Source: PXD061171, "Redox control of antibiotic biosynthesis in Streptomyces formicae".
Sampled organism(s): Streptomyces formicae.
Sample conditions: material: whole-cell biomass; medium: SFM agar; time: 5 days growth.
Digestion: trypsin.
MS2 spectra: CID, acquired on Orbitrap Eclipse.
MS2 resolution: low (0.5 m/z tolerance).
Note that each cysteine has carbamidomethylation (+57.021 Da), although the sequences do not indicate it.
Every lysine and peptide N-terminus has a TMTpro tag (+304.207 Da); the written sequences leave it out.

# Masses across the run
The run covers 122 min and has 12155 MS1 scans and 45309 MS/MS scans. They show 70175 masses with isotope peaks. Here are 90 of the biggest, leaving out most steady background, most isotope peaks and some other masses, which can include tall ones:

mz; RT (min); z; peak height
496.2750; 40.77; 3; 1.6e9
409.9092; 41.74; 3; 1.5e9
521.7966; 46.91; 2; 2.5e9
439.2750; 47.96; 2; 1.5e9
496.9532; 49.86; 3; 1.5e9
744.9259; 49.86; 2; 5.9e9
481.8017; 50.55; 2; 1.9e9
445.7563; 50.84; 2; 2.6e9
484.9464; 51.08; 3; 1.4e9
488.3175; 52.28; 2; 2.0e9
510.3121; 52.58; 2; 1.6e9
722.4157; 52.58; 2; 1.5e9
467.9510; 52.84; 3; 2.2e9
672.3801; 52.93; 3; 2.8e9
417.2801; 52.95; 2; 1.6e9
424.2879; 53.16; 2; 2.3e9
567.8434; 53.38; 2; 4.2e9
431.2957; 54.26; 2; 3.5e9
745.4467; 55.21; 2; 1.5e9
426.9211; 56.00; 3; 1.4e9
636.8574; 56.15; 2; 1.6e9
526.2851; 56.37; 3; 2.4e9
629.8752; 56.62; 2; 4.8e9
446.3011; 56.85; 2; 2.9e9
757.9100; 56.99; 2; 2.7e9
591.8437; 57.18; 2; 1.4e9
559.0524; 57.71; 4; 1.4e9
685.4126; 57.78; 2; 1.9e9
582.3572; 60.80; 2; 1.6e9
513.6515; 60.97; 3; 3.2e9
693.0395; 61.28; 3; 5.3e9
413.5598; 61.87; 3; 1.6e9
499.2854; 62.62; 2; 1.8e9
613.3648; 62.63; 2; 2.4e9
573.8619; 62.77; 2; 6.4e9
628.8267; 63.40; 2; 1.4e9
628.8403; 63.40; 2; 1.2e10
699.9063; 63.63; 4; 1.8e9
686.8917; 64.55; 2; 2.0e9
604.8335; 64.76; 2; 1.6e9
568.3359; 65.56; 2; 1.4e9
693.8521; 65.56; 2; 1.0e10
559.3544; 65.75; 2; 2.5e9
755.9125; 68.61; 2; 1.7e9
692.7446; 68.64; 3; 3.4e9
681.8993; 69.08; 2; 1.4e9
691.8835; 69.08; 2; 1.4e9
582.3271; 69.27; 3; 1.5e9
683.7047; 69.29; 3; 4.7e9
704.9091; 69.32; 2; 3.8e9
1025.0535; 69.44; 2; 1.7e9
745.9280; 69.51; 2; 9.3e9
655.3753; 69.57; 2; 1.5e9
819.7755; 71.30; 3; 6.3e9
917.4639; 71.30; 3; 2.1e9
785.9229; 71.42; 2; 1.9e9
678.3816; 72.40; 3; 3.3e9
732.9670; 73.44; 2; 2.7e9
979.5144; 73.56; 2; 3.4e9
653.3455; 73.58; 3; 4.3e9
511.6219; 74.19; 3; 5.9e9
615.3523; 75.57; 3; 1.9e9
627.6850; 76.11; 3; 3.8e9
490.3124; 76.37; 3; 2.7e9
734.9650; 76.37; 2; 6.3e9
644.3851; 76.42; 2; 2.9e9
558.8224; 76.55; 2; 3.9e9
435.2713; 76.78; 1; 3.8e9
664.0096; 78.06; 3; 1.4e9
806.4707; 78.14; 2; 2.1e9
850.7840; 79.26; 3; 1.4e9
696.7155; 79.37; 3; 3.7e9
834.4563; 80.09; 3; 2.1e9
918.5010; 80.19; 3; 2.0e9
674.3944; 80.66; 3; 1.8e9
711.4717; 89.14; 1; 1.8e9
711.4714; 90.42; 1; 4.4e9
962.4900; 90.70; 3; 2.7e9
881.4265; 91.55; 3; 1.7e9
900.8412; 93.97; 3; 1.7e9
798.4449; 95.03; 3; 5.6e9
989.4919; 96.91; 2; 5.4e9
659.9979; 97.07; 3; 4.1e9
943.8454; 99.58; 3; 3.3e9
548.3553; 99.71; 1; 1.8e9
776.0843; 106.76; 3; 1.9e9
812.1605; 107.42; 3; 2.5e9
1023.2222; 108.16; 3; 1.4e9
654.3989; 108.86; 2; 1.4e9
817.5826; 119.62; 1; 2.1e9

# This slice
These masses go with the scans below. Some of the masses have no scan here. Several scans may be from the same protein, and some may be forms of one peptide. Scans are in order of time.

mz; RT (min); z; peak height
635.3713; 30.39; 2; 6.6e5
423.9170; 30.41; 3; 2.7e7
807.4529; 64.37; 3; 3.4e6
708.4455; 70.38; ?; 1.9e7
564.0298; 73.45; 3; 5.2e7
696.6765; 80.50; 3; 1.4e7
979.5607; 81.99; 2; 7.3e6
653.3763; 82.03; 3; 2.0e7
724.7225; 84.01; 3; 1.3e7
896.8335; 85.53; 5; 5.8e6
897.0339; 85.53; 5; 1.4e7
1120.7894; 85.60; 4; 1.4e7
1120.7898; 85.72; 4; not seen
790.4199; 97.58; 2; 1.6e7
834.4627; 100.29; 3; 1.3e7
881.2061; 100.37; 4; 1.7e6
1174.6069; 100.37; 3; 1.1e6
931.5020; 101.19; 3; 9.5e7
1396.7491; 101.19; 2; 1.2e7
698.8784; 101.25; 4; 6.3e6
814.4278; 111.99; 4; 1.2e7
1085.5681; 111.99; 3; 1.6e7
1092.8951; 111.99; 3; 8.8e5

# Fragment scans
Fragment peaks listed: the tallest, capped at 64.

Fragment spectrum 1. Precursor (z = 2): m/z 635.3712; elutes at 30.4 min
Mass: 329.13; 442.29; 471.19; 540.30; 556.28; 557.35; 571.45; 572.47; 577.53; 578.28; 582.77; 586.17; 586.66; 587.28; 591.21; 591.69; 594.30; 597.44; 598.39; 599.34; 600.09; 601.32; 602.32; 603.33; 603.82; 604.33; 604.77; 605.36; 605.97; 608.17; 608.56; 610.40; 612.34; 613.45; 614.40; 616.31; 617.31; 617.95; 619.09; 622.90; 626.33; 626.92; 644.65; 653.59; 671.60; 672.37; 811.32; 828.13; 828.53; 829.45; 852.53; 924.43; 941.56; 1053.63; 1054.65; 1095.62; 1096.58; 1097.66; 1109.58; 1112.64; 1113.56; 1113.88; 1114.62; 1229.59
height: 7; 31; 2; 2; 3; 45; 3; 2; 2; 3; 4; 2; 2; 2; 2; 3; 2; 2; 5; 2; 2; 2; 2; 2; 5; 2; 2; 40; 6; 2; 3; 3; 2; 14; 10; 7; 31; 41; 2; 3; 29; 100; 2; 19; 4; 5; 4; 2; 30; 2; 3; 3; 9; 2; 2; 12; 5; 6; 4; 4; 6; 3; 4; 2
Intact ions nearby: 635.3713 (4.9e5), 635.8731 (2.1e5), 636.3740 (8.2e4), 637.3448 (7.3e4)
Possible sequences: {"HRTELPGR": "confident"}
Protein: Neutral metalloproteinase (KY5_2644, A0A291Q7R8)
Peak identities:
  442.29 y_4 or b_1
  828.53 y_7
  626.33 precursor-H2O 2+
  1095.62 b_7
  941.56 b_5
  329.13 y_3
  672.37 y_6
  598.39 b_2
  1096.58 b_7 isotope
  571.45 y_5
  924.43 b_5-NH3
  599.34 b_2 isotope
  829.45 y_7 isotope

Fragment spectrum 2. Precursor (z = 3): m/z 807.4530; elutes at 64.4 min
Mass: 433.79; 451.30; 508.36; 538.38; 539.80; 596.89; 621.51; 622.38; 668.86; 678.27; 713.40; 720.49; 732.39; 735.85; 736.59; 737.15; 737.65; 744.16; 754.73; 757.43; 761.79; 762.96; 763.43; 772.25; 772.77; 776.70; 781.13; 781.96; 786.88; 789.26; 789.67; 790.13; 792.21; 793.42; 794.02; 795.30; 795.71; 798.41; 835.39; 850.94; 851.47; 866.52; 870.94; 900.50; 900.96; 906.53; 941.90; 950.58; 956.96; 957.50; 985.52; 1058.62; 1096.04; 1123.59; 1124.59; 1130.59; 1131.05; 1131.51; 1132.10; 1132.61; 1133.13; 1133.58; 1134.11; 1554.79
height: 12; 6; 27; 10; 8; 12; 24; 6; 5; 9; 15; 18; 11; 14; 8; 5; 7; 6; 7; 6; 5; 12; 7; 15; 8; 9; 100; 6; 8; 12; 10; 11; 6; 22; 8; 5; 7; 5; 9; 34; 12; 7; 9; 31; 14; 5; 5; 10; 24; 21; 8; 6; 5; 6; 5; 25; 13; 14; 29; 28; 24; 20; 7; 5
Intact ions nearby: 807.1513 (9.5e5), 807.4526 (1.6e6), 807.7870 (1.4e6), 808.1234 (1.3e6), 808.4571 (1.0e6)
Possible sequences: {"KEPGTAYDDDVLGK": "confident"}
Protein: Neutral metalloproteinase (KY5_2644, A0A291Q7R8)
Peak identities:
  850.94 b_10 2+
  900.50 b_11 2+
  508.36 y_2
  956.96 b_12 2+
  621.51 y_3
  793.42 b_9 2+
  720.49 y_4
  735.85 b_8 2+
  433.79 b_2 2+
  596.89 b_6 2+
  950.58 y_6
  835.39 y_5
  678.27 b_7 2+
  985.52 b_13 2+
  866.52 b_2
  622.38 y_3 isotope
  451.30 y_1
  1554.79 y_12

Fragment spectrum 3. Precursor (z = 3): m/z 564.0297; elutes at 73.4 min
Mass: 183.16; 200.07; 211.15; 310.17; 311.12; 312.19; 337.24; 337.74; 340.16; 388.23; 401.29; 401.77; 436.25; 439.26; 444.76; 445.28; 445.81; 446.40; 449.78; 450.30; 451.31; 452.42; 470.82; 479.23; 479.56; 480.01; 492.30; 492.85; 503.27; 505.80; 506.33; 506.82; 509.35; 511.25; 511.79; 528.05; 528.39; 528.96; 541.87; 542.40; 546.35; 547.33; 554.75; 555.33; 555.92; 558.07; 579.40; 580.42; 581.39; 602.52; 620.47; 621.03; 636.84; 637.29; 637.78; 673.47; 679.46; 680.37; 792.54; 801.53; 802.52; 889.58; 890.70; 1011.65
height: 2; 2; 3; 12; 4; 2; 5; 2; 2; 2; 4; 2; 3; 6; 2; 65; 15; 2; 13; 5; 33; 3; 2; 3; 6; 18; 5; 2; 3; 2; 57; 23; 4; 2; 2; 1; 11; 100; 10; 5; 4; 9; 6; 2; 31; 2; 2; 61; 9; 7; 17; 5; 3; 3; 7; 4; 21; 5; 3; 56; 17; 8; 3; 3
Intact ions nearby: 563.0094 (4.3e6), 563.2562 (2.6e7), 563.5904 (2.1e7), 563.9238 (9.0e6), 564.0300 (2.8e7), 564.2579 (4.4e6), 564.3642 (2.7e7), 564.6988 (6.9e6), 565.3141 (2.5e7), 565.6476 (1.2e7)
Possible sequences: {"VVVAQPLVEK": "confident"}
Protein: Isoleucine--tRNA ligase (ileS, A0A291Q6K4)
Peak identities:
  445.28 y_5 2+
  580.42 y_2
  506.33 b_7 2+
  801.53 b_5
  451.31 y_1
  555.92 b_8 2+
  679.46 y_3
  620.47 b_9 2+
  802.52 b_5 isotope
  449.78 b_6 2+
  547.33 b_8-H2O 2+ or b_8-NH3 2+
  581.39 y_2 isotope
  889.58 y_5
  602.52 b_3
  680.37 y_3 isotope
  401.29 b_5 2+
  509.35 y_6 2+
  673.47 b_4
  792.54 y_4
  503.27 b_2
  890.70 y_5 isotope
  1011.65 b_7
  452.42 y_1 isotope

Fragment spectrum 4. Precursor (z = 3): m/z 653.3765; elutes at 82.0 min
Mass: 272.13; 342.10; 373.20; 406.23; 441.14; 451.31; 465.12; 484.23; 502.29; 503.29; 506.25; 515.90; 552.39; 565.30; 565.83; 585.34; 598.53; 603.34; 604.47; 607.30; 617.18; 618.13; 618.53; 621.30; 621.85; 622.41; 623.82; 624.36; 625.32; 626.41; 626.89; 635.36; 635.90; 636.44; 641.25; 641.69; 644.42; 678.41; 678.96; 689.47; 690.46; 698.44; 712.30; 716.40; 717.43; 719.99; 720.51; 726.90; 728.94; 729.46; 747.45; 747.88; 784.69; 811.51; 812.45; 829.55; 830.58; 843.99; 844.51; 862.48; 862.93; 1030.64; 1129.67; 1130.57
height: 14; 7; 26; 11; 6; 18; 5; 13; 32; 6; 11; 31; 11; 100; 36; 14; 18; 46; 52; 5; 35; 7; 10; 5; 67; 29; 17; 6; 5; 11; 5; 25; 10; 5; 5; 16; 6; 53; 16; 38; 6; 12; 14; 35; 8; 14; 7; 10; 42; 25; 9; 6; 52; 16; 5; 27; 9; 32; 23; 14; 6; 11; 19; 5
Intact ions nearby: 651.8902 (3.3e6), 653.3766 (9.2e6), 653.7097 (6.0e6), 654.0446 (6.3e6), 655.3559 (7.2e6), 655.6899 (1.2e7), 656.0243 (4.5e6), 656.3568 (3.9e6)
Possible sequences: {"VTLAPDEVIITETPR": "confident"}
Protein: Isoleucine--tRNA ligase (ileS, A0A291Q6K4)
Peak identities:
  565.30 b_8 2+
  621.85 b_9 2+
  678.41 b_10 2+
  784.69 b_12-H2O 2+
  603.34 y_5
  728.94 b_11 2+
  689.47 b_4
  716.40 y_6
  502.29 y_4
  843.99 b_13 2+
  515.90 b_7 2+
  829.55 y_7
  373.20 y_3
  635.36 y_11 2+
  1129.67 b_8
  451.31 b_6 2+
  811.51 y_7-H2O
  719.99 b_11-H2O 2+
  585.34 y_5-H2O
  272.13 y_2
  484.23 y_4-H2O
  698.44 y_6-H2O
  626.41 y_11-H2O 2+
  1030.64 b_7
  406.23 y_7-H2O 2+
  618.53 b_3
  830.58 y_7 isotope
  717.43 y_6 isotope
  690.46 b_4 isotope
  503.29 y_4 isotope
  1130.57 b_8 isotope

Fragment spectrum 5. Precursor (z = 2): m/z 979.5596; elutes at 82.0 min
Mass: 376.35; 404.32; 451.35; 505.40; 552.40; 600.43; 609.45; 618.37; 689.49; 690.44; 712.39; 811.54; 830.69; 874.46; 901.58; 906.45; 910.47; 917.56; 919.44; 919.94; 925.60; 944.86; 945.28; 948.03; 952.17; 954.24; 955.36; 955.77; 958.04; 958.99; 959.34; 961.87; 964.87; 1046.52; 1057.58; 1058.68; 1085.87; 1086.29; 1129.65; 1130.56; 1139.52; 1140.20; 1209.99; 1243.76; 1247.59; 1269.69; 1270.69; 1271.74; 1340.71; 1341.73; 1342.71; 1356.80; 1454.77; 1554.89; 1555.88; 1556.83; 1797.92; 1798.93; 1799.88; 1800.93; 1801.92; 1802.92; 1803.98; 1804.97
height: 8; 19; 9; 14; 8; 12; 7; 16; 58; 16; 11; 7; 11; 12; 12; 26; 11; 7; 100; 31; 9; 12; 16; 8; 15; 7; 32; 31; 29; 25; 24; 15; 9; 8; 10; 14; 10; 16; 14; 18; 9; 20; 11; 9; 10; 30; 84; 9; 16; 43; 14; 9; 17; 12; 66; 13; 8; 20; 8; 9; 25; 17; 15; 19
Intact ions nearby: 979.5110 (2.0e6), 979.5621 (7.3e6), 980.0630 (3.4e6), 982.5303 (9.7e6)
Same neutral mass as scan 4, in a different charge state and at about the same time. Recurring here: that scan's b_3, b_4 and b_8.
Possible sequences: {"VTLAPDEVIITETPR": "fairly confident"}
Protein: Isoleucine--tRNA ligase (ileS, A0A291Q6K4)
Peak identities:
  689.49 b_4
  1269.69 y_11
  404.32 b_1
  1340.71 y_12
  690.44 b_4 isotope
  618.37 b_3
  505.40 b_2
  1129.65 b_8
  1554.89 y_14
  600.43 b_3-H2O
  901.58 b_6
  1057.58 y_9
  376.35 a_1
  811.54 y_7-H2O

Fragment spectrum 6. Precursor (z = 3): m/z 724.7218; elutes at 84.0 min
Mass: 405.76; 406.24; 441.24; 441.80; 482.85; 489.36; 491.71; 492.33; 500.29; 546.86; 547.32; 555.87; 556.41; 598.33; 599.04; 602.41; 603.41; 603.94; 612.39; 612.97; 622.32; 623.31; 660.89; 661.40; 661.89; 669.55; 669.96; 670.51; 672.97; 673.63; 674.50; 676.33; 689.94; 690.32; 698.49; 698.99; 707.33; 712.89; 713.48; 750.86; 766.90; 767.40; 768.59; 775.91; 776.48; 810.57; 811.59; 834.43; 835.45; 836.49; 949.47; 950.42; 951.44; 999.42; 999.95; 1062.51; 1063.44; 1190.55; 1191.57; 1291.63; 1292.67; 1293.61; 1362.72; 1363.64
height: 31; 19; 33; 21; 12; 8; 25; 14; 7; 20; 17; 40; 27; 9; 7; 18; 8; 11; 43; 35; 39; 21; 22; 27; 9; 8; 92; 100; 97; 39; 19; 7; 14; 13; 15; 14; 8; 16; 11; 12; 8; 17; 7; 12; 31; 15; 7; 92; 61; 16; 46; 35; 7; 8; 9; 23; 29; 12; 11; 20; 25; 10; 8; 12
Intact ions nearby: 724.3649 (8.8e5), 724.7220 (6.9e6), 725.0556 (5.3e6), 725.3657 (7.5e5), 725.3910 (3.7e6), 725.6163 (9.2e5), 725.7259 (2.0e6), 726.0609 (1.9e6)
Possible sequences: {"ALIAHATQIDPDGGWFR": "confident"}
Protein: Mycothiol S-conjugate amidase (mca, A0ABY3WH72)
Peak identities:
  669.96 b_10 2+
  834.43 y_7
  835.45 y_7 isotope
  949.47 y_8
  612.39 b_9 2+
  555.87 b_8 2+
  673.63 b_4
  622.32 y_5
  950.42 y_8 isotope
  441.24 b_6 2+
  405.76 b_5 2+
  1062.51 y_9
  660.89 b_10-H2O 2+
  1291.63 y_11
  546.86 b_8-H2O 2+
  674.50 b_4 isotope
  602.41 b_3
  810.57 b_5
  775.91 b_12 2+
  1190.55 y_10
  1191.57 y_10 isotope
  999.95 b_16 2+
  489.36 b_2
  1362.72 y_12
  766.90 b_12-H2O 2+
  811.59 b_5 isotope

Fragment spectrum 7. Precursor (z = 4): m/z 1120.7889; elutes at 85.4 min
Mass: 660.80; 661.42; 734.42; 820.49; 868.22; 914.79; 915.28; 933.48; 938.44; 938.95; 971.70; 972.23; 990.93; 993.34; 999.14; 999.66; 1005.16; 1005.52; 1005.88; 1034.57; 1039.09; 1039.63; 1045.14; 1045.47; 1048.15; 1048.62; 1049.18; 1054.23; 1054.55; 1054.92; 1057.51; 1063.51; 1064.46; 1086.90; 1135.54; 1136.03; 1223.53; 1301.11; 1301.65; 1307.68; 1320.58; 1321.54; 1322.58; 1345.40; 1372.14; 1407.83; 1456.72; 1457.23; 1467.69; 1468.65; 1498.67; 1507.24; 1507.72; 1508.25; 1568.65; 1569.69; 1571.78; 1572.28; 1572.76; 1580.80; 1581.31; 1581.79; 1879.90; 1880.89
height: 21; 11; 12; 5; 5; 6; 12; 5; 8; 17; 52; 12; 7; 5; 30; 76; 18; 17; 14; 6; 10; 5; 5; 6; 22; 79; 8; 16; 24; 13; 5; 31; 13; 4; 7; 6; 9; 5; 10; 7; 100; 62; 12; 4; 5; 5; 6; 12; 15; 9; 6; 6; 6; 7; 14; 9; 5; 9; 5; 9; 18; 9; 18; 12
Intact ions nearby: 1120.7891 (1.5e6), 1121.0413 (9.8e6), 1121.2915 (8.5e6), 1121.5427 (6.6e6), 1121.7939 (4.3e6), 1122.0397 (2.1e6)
Possible sequences: {"AELSDLTGTDQSELDPHRPFIDAVTFPCPTCQETATR": "fairly confident"}
Protein: Isoleucine--tRNA ligase (ileS, A0A291Q6K4)
Peak identities:
  1320.58 y_11
  1321.54 y_11 isotope
  971.70 b_24 3+
  1063.51 y_9
  1054.55 b_26 3+
  660.80 y_11 2+
  1879.90 b_15
  1005.16 b_25 3+
  1467.69 y_12
  1568.65 y_13
  1064.46 y_9 isotope
  734.42 y_12 2+
  1880.89 b_15 isotope
  1580.80 b_26 2+
  1569.69 y_13 isotope
  1468.65 y_12 isotope
  1223.53 y_10
  1135.54 b_18 2+
  1307.68 b_10
  1507.24 b_25 2+
  1456.72 b_24 2+
  1034.57 b_7
  1045.47 y_9-H2O
  820.49 b_5
  1301.11 y_22 2+
  1571.78 b_26-H2O 2+
  933.48 b_6

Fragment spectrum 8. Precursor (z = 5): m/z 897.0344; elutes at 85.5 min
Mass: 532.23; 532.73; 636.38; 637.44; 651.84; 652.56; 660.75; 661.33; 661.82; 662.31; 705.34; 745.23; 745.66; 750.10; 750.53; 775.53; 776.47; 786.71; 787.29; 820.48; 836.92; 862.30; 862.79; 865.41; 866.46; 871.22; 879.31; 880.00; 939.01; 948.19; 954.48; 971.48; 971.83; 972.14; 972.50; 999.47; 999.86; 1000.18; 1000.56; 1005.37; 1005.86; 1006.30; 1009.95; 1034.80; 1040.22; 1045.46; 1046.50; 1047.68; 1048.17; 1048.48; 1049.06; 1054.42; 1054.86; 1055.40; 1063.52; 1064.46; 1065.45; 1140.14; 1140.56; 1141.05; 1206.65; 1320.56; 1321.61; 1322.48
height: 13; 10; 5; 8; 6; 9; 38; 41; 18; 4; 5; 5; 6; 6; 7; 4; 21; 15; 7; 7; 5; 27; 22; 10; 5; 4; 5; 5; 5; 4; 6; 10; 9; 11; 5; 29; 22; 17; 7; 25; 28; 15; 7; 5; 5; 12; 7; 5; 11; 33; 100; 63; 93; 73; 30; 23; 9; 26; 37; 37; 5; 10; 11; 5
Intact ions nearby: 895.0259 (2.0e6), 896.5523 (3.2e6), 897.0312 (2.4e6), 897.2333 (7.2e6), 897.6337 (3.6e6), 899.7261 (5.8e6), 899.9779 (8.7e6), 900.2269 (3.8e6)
Possible sequences: {"AELSDLTGTDQSELDPHRPFIDAVTFPCPTCQETATR at M+1": "tentative"}
Protein: Isoleucine--tRNA ligase (ileS, A0A291Q6K4), if the peptide is right
Peak identities:
  1054.42 b_26 3+
  660.75 y_11 2+
  1063.52 y_9
  1140.14 b_28 3+
  1005.37 b_25 3+
  1064.46 y_9 isotope
  532.23 y_9 2+
  1045.46 y_9-H2O
  1320.56 y_11
  865.41 y_7
  971.83 b_24 3+
  820.48 b_5
  866.46 y_7 isotope

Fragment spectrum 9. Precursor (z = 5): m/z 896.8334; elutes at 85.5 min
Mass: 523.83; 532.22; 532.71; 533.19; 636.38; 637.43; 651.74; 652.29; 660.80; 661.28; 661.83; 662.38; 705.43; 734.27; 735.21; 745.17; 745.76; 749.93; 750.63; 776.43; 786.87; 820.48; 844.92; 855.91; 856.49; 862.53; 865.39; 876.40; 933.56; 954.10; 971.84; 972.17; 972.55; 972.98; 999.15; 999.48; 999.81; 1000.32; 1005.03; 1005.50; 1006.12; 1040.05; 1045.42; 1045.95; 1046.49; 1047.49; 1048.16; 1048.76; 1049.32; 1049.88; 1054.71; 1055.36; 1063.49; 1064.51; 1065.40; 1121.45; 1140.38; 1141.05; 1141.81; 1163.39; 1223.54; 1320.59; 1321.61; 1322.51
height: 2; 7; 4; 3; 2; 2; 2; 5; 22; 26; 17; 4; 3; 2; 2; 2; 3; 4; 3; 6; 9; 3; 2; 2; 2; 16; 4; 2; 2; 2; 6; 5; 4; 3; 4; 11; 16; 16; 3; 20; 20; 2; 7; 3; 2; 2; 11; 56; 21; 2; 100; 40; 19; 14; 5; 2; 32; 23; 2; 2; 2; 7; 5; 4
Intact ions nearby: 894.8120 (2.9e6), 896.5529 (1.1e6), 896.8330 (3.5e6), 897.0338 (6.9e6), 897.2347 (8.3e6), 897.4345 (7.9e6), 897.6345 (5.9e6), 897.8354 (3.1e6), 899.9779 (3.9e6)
Same neutral mass as scan 7, in a different charge state and at about the same time. The peaks in common include that scan's b_5, b_6, b_25 3+, y_9, y_10, y_11 and y_11 2+.
Possible sequences: {"AELSDLTGTDQSELDPHRPFIDAVTFPCPTCQETATR": "fairly confident"}
Protein: Isoleucine--tRNA ligase (ileS, A0A291Q6K4)
Peak identities:
  1140.38 b_28 3+
  661.28 y_11 2+
  1005.50 b_25 3+
  1063.49 y_9
  1064.51 y_9 isotope
  1320.59 y_11
  1321.61 y_11 isotope
  865.39 y_7
  820.48 b_5
  1223.54 y_10
  933.56 b_6

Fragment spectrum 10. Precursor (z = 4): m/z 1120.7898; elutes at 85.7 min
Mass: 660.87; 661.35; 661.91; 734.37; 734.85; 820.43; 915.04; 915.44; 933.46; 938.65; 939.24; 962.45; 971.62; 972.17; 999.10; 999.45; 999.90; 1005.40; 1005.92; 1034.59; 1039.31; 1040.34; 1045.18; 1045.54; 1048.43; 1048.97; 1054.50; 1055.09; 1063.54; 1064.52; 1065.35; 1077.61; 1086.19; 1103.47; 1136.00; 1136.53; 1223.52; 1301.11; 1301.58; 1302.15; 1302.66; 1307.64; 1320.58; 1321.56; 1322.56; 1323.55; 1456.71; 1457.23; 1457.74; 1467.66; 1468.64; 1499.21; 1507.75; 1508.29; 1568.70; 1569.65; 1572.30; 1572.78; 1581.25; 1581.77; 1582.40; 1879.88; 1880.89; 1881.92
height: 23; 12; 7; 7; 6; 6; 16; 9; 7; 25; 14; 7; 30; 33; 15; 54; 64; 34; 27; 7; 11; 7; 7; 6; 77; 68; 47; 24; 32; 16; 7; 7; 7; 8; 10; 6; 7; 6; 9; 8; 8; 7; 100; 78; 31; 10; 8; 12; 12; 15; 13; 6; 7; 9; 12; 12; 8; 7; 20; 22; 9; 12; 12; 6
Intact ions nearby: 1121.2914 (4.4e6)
Same neutral mass as scan 9, at another charge and at about the same time. Shared peaks include that scan's b_5, b_6, b_25 3+, y_9, y_10, y_11 and y_11 2+.
Possible sequences: {"AELSDLTGTDQSELDPHRPFIDAVTFPCPTCQETATR": "fairly confident"}
Protein: Isoleucine--tRNA ligase (ileS, A0A291Q6K4)
Peak identities:
  1320.58 y_11
  1321.56 y_11 isotope
  1054.50 b_26 3+
  1005.40 b_25 3+
  1063.54 y_9
  971.62 b_24 3+
  938.65 b_23 3+
  660.87 y_11 2+
  1581.25 b_26 2+
  915.04 b_22 3+
  1064.52 y_9 isotope
  1467.66 y_12
  1468.64 y_12 isotope
  1879.88 b_15
  1457.23 b_24 2+
  1880.89 b_15 isotope
  1568.70 y_13
  1569.65 y_13 isotope
  1136.00 b_18 2+
  1301.58 y_22 2+
  915.44 b_6-H2O
  1302.15 b_32 3+
  1307.64 b_10
  1507.75 b_25 2+
  1223.52 y_10
  734.37 y_12 2+
  933.46 b_6
  1034.59 b_7
  1045.54 y_9-H2O
  820.43 b_5

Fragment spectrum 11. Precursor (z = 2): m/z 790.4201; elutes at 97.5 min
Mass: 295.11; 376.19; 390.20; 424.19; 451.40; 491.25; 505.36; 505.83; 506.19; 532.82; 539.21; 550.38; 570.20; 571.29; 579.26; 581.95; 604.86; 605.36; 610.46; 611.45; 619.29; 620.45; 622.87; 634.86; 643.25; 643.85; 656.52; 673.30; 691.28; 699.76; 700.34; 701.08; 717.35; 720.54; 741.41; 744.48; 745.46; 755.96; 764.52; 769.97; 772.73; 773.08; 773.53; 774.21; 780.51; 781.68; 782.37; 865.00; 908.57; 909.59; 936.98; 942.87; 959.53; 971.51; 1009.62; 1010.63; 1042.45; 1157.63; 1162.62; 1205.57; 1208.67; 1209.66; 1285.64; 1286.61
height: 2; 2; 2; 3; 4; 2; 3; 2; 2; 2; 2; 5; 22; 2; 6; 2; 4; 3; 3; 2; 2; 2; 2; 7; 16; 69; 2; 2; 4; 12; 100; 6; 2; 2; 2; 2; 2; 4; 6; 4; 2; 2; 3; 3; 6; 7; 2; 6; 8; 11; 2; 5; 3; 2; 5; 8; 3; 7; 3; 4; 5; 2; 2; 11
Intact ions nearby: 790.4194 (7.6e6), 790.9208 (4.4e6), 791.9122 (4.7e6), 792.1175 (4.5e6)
Possible sequences: {"AYAGLGATFELY": "fairly confident"}
Protein: Neutral metalloproteinase (KY5_2644, A0A291Q7R8)
Peak identities:
  908.57 b_7
  780.51 b_5
  1009.62 b_8
  424.19 y_3
  610.46 b_3
  1285.64 b_10
  782.37 y_7-H2O
  376.19 b_1
  295.11 y_2

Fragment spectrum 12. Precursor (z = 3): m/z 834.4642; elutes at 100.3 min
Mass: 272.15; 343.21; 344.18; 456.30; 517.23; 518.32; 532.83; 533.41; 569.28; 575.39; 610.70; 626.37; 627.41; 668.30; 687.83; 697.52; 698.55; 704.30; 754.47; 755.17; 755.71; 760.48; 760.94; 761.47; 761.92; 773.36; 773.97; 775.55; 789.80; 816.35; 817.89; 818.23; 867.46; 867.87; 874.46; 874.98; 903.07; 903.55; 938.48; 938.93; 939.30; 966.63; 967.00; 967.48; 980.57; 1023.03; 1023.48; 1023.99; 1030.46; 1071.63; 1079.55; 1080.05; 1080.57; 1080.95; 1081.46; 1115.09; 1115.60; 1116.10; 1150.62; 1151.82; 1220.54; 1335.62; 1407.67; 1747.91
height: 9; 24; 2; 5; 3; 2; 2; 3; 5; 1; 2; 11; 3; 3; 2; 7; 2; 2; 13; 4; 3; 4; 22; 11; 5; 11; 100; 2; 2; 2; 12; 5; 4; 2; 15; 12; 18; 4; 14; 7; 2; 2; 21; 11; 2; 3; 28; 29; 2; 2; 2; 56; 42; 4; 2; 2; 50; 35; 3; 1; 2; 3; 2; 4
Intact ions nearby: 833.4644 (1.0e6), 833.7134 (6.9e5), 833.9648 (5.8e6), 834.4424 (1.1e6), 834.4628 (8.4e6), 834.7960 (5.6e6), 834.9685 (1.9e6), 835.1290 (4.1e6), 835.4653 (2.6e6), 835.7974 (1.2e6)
Possible sequences: {"TLGQTSQEADWLIGAGLLAPR": "fairly confident"}
Protein: Neutral metalloproteinase (KY5_2644, A0A291Q7R8)
Peak identities:
  1080.05 b_18 2+
  1115.60 b_19 2+
  1023.99 b_17 2+
  343.21 y_3
  967.00 b_16 2+
  903.07 b_14 2+
  874.46 b_6-H2O or b_13 2+
  938.48 b_15 2+
  754.47 y_8
  817.89 b_12 2+
  761.47 b_11 2+
  626.37 y_6
  272.15 y_2
  697.52 y_7
  456.30 y_4
  569.28 y_5
  1747.91 b_13
  867.46 y_9
  1335.62 b_10
  627.41 y_6 isotope
  980.57 y_10
  1220.54 b_9
  698.55 y_7 isotope

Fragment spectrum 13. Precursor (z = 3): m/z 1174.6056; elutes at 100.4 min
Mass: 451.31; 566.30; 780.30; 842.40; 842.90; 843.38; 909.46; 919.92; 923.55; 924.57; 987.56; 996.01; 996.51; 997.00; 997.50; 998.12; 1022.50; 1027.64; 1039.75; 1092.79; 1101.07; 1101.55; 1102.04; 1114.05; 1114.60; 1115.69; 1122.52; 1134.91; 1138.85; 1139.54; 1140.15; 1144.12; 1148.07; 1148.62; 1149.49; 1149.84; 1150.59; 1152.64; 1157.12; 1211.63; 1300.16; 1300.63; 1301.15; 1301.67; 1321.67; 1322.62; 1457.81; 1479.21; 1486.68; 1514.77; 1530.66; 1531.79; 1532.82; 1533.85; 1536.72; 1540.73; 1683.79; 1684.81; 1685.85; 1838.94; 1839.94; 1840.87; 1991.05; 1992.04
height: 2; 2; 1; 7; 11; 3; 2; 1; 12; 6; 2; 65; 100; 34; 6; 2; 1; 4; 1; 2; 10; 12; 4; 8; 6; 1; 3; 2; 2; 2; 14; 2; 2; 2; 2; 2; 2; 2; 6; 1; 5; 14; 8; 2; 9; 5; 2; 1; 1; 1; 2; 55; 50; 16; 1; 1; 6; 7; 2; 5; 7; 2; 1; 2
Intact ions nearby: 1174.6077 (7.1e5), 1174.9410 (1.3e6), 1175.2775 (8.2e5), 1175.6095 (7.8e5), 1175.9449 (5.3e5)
Possible sequences: {"FVDSGLPEGDPLPPLPEGCFALEDVDK": "fairly confident"}
Protein: Mycothiol S-conjugate amidase (mca, A0ABY3WH72)
Peak identities:
  996.51 y_15 2+
  1531.79 b_12
  1532.82 b_12 isotope
  1300.63 y_21 2+
  923.55 b_6
  1101.55 y_17 2+
  842.90 y_12 2+
  1321.67 b_10
  1839.94 b_15 isotope
  1684.81 y_12 isotope
  1683.79 y_12
  924.57 b_6 isotope
  1322.62 b_10 isotope
  1838.94 b_15
  909.46 y_5
  451.31 y_1
  566.30 y_2
  1992.04 y_15 isotope
  1991.05 y_15

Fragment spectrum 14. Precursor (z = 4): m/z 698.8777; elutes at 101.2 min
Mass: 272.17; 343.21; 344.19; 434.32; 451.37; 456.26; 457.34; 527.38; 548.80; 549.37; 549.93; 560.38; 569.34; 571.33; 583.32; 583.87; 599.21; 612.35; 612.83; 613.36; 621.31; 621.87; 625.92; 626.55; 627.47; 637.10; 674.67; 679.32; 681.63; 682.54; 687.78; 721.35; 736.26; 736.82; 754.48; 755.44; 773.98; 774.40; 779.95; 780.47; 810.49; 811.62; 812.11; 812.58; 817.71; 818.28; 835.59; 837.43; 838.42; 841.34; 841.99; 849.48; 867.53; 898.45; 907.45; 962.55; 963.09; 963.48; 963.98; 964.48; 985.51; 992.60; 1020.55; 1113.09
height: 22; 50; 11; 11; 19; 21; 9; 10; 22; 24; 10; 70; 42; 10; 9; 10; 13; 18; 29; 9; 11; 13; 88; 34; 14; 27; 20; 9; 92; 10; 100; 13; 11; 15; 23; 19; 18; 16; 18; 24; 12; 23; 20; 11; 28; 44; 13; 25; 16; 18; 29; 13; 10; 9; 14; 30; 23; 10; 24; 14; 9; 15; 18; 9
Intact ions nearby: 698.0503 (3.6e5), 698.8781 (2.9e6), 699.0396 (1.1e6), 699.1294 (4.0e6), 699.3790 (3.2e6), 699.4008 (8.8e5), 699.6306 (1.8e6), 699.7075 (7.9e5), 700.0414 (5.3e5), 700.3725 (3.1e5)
Compared with scan 12, this peptide measures about 291.11 Da heavier. Shared peaks include that scan's y_2, y_3, y_4, y_5, y_6 and y_8.
Possible sequences: {"QYTLGQTSQEADWLIGAGLLAPR": "fairly confident"}
Protein: Neutral metalloproteinase (KY5_2644, A0A291Q7R8)
Peak identities:
  343.21 y_3
  569.34 y_5
  626.55 y_6
  962.55 y_10-H2O
  963.98 y_18 2+ or b_14 2+
  754.48 y_8
  272.17 y_2
  456.26 y_4
  627.47 y_6 isotope
  810.49 b_4
  434.32 y_9 2+ or b_5 2+
  583.87 y_11 2+
  867.53 y_9 or b_5
  679.32 b_3-H2O

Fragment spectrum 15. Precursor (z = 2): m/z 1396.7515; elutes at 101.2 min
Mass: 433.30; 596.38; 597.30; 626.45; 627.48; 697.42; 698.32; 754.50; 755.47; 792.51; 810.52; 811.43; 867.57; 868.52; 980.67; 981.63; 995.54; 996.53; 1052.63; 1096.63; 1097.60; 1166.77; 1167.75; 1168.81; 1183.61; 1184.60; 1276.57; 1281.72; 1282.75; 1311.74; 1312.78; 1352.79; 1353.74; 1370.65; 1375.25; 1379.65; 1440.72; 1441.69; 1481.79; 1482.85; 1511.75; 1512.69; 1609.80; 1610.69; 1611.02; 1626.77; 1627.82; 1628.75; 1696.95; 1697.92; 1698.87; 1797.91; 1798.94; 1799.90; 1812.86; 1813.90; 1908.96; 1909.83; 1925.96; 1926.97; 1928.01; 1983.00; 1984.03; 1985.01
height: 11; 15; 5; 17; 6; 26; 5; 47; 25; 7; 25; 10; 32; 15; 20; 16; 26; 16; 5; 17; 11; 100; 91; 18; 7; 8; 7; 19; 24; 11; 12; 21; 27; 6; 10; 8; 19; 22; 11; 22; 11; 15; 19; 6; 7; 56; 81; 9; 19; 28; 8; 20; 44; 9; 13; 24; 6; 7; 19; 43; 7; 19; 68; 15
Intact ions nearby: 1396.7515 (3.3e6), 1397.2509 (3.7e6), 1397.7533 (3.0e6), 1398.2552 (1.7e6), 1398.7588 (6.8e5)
Same neutral mass as scan 14, in a different charge state and at about the same time. Shared peaks include that scan's b_4, y_6 and y_8.
Possible sequences: {"QYTLGQTSQEADWLIGAGLLAPR": "confident"}
Protein: Neutral metalloproteinase (KY5_2644, A0A291Q7R8)
Peak identities:
  1166.77 y_11
  1167.75 y_11 isotope
  1626.77 b_12
  754.50 y_8
  867.57 y_9
  995.54 b_6
  697.42 b_3 or y_7
  755.47 y_8 isotope
  810.52 b_4
  1352.79 y_13
  980.67 y_10
  1797.91 y_17
  1281.72 y_12
  1925.96 b_14 or y_18
  1983.00 y_19
  1609.80 y_15 or b_12-NH3
  1440.72 b_10
  1696.95 y_16
  1096.63 b_7
  626.45 y_6
  996.53 b_6 isotope
  596.38 b_2
  868.52 y_9 isotope
  1812.86 b_13
  1511.75 b_11
  1097.60 b_7 isotope
  433.30 b_1
  1481.79 y_14
  1311.74 b_9
  811.43 b_4 isotope
  792.51 b_4-H2O
  1183.61 b_8
  627.48 y_6 isotope
  597.30 b_2 isotope

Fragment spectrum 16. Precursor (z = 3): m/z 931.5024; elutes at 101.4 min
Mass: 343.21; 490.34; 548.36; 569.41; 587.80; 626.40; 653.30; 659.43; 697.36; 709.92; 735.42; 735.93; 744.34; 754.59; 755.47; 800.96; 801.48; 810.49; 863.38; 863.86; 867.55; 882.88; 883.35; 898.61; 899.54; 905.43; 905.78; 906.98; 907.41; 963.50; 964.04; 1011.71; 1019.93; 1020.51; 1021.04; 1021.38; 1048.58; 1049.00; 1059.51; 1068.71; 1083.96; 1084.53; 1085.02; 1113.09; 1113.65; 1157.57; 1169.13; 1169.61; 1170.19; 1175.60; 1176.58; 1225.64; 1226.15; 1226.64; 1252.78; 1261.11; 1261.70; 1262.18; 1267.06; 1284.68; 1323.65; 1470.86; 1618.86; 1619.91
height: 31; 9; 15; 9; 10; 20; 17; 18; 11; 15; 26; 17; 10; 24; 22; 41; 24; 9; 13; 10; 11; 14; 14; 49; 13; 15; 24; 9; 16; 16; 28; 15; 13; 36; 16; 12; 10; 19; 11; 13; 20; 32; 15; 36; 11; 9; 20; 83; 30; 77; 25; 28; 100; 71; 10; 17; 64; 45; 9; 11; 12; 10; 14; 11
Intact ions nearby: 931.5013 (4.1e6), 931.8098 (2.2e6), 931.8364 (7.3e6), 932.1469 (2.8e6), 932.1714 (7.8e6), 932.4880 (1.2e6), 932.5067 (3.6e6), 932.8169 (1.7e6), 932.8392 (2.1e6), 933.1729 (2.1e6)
Same neutral mass as scan 15, at another charge and at about the same time. The peaks in common include scan 15's b_4, y_6 and y_8.
Possible sequences: {"QYTLGQTSQEADWLIGAGLLAPR": "fairly confident"}
Protein: Neutral metalloproteinase (KY5_2644, A0A291Q7R8)
Peak identities:
  1226.15 b_20 2+
  1020.51 b_15 2+
  1084.53 b_17 2+
  343.21 y_3
  754.59 y_8
  1169.13 b_19 2+
  626.40 y_6
  1261.11 b_21 2+
  963.50 y_18 2+ or b_14 2+
  907.41 b_13 2+
  697.36 y_7 or b_3
  867.55 y_9 or b_5
  1048.58 y_20 2+ or b_16 2+
  569.41 y_5
  810.49 b_4

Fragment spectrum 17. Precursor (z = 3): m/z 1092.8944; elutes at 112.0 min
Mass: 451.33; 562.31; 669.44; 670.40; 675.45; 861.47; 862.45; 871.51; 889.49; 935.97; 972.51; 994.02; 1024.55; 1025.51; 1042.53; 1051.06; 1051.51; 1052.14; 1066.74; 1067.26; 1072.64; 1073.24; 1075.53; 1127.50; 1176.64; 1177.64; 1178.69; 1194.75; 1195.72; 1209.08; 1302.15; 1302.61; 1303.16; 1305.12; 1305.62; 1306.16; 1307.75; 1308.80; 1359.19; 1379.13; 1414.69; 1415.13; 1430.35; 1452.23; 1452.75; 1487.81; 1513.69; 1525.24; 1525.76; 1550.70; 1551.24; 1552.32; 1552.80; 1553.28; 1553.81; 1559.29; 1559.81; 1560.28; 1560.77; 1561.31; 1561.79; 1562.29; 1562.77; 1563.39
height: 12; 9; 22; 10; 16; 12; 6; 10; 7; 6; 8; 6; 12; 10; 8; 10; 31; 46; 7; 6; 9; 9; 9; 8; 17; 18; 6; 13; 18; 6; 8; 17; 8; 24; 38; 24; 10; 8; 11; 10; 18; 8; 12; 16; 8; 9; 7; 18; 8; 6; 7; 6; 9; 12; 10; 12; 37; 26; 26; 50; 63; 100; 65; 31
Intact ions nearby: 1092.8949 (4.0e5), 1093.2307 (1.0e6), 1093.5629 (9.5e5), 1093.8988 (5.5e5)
Possible sequences: no peptide assigned

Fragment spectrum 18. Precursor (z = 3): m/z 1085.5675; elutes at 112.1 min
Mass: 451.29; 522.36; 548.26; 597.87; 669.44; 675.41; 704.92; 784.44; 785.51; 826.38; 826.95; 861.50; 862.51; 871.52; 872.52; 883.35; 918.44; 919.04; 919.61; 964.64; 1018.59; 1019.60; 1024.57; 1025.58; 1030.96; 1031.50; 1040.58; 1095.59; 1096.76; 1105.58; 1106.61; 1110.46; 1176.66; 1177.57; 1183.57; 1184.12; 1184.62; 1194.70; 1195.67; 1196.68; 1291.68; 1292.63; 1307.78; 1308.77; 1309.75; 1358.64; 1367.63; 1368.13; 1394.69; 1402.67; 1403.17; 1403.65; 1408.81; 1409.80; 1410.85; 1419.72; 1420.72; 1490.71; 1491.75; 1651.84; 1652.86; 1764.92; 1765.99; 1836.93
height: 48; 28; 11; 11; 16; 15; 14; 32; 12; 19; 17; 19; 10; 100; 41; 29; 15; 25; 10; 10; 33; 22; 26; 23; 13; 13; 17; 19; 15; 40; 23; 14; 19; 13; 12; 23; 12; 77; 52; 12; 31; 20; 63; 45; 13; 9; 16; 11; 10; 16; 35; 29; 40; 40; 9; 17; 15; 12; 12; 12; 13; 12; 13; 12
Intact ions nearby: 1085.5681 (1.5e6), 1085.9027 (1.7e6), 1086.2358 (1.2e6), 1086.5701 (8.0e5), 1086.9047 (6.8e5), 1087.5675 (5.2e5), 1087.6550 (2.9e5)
Possible sequences: {"AGEIWYAVLTGGELAQDASFSDFAK": "confident"}
Protein: Neutral metalloproteinase (KY5_2644, A0A291Q7R8)
Peak identities:
  871.52 y_5
  1194.70 b_8
  1307.78 b_9
  1195.67 b_8 isotope
  451.29 y_1
  1308.77 b_9 isotope
  872.52 y_5 isotope
  1409.80 b_10 isotope
  1105.58 y_7
  1408.81 b_10
  1403.17 b_24 2+
  1018.59 y_6
  784.44 y_4
  1291.68 y_9
  883.35 b_14 2+
  522.36 y_2
  1024.57 b_6
  1106.61 y_7 isotope
  1019.60 y_6 isotope
  1292.63 y_9 isotope
  1176.66 y_8
  861.50 b_5
  1095.59 b_7
  826.38 b_13 2+
  1419.72 y_10
  669.44 y_3
  1367.63 b_23 2+
  1096.76 b_7 isotope
  675.41 b_4
  918.44 b_15 2+
  1420.72 y_10 isotope
  704.92 b_10 2+
  1177.57 y_8 isotope
  1652.86 b_13 isotope
  1765.99 b_14 isotope
  1030.96 y_17 2+ or b_17-H2O 2+
  1490.71 y_11
  1651.84 b_13
  1491.75 y_11 isotope
  1764.92 b_14
  785.51 y_4 isotope
  597.87 b_8 2+
  862.51 b_5 isotope

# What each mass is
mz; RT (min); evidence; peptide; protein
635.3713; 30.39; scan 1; HRTELPGR; Neutral metalloproteinase (A0A291Q7R8)
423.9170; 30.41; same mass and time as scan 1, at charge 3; HRTELPGR; Neutral metalloproteinase (A0A291Q7R8)
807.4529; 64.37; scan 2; KEPGTAYDDDVLGK; Neutral metalloproteinase (A0A291Q7R8)
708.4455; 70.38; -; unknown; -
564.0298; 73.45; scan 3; VVVAQPLVEK; ileS
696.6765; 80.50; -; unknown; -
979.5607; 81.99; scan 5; VTLAPDEVIITETPR; ileS
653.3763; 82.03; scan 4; VTLAPDEVIITETPR; ileS
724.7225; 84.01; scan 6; ALIAHATQIDPDGGWFR; mca
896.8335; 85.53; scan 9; AELSDLTGTDQSELDPHRPFIDAVTFPCPTCQETATR; ileS
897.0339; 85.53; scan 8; AELSDLTGTDQSELDPHRPFIDAVTFPCPTCQETATR at M+1 (uncertain); ileS, if the peptide is right
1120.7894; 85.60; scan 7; AELSDLTGTDQSELDPHRPFIDAVTFPCPTCQETATR; ileS
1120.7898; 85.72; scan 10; AELSDLTGTDQSELDPHRPFIDAVTFPCPTCQETATR; ileS
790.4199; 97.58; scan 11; AYAGLGATFELY; Neutral metalloproteinase (A0A291Q7R8)
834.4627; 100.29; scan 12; TLGQTSQEADWLIGAGLLAPR; Neutral metalloproteinase (A0A291Q7R8)
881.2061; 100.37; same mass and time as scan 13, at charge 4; FVDSGLPEGDPLPPLPEGCFALEDVDK; mca
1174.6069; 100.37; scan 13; FVDSGLPEGDPLPPLPEGCFALEDVDK; mca
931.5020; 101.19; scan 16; QYTLGQTSQEADWLIGAGLLAPR; Neutral metalloproteinase (A0A291Q7R8)
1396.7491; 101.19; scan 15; QYTLGQTSQEADWLIGAGLLAPR; Neutral metalloproteinase (A0A291Q7R8)
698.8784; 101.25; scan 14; QYTLGQTSQEADWLIGAGLLAPR; Neutral metalloproteinase (A0A291Q7R8)
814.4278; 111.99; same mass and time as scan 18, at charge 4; AGEIWYAVLTGGELAQDASFSDFAK; Neutral metalloproteinase (A0A291Q7R8)
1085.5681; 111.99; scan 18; AGEIWYAVLTGGELAQDASFSDFAK; Neutral metalloproteinase (A0A291Q7R8)
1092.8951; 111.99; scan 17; unknown; -

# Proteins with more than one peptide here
- Scans 1, 2, 11, 12, 14, 15, 16 and 18: 6 peptides of Neutral metalloproteinase (KY5_2644, A0A291Q7R8). These scans cover residues 89-96, 114-125, 219-241, 251-264 and 310-334 of its 366 residues.
- Scans 3, 4, 5, 7, 9 and 10: 3 peptides of Isoleucine--tRNA ligase (ileS, A0A291Q6K4). These scans cover residues 259-268, 479-515 and 920-934 of its 1043 residues. Scan 8 may belong here too.
- Scans 6 and 13: 2 peptides of Mycothiol S-conjugate amidase (mca, A0ABY3WH72). These scans cover residues 87-113 and 238-254 of its 293 residues.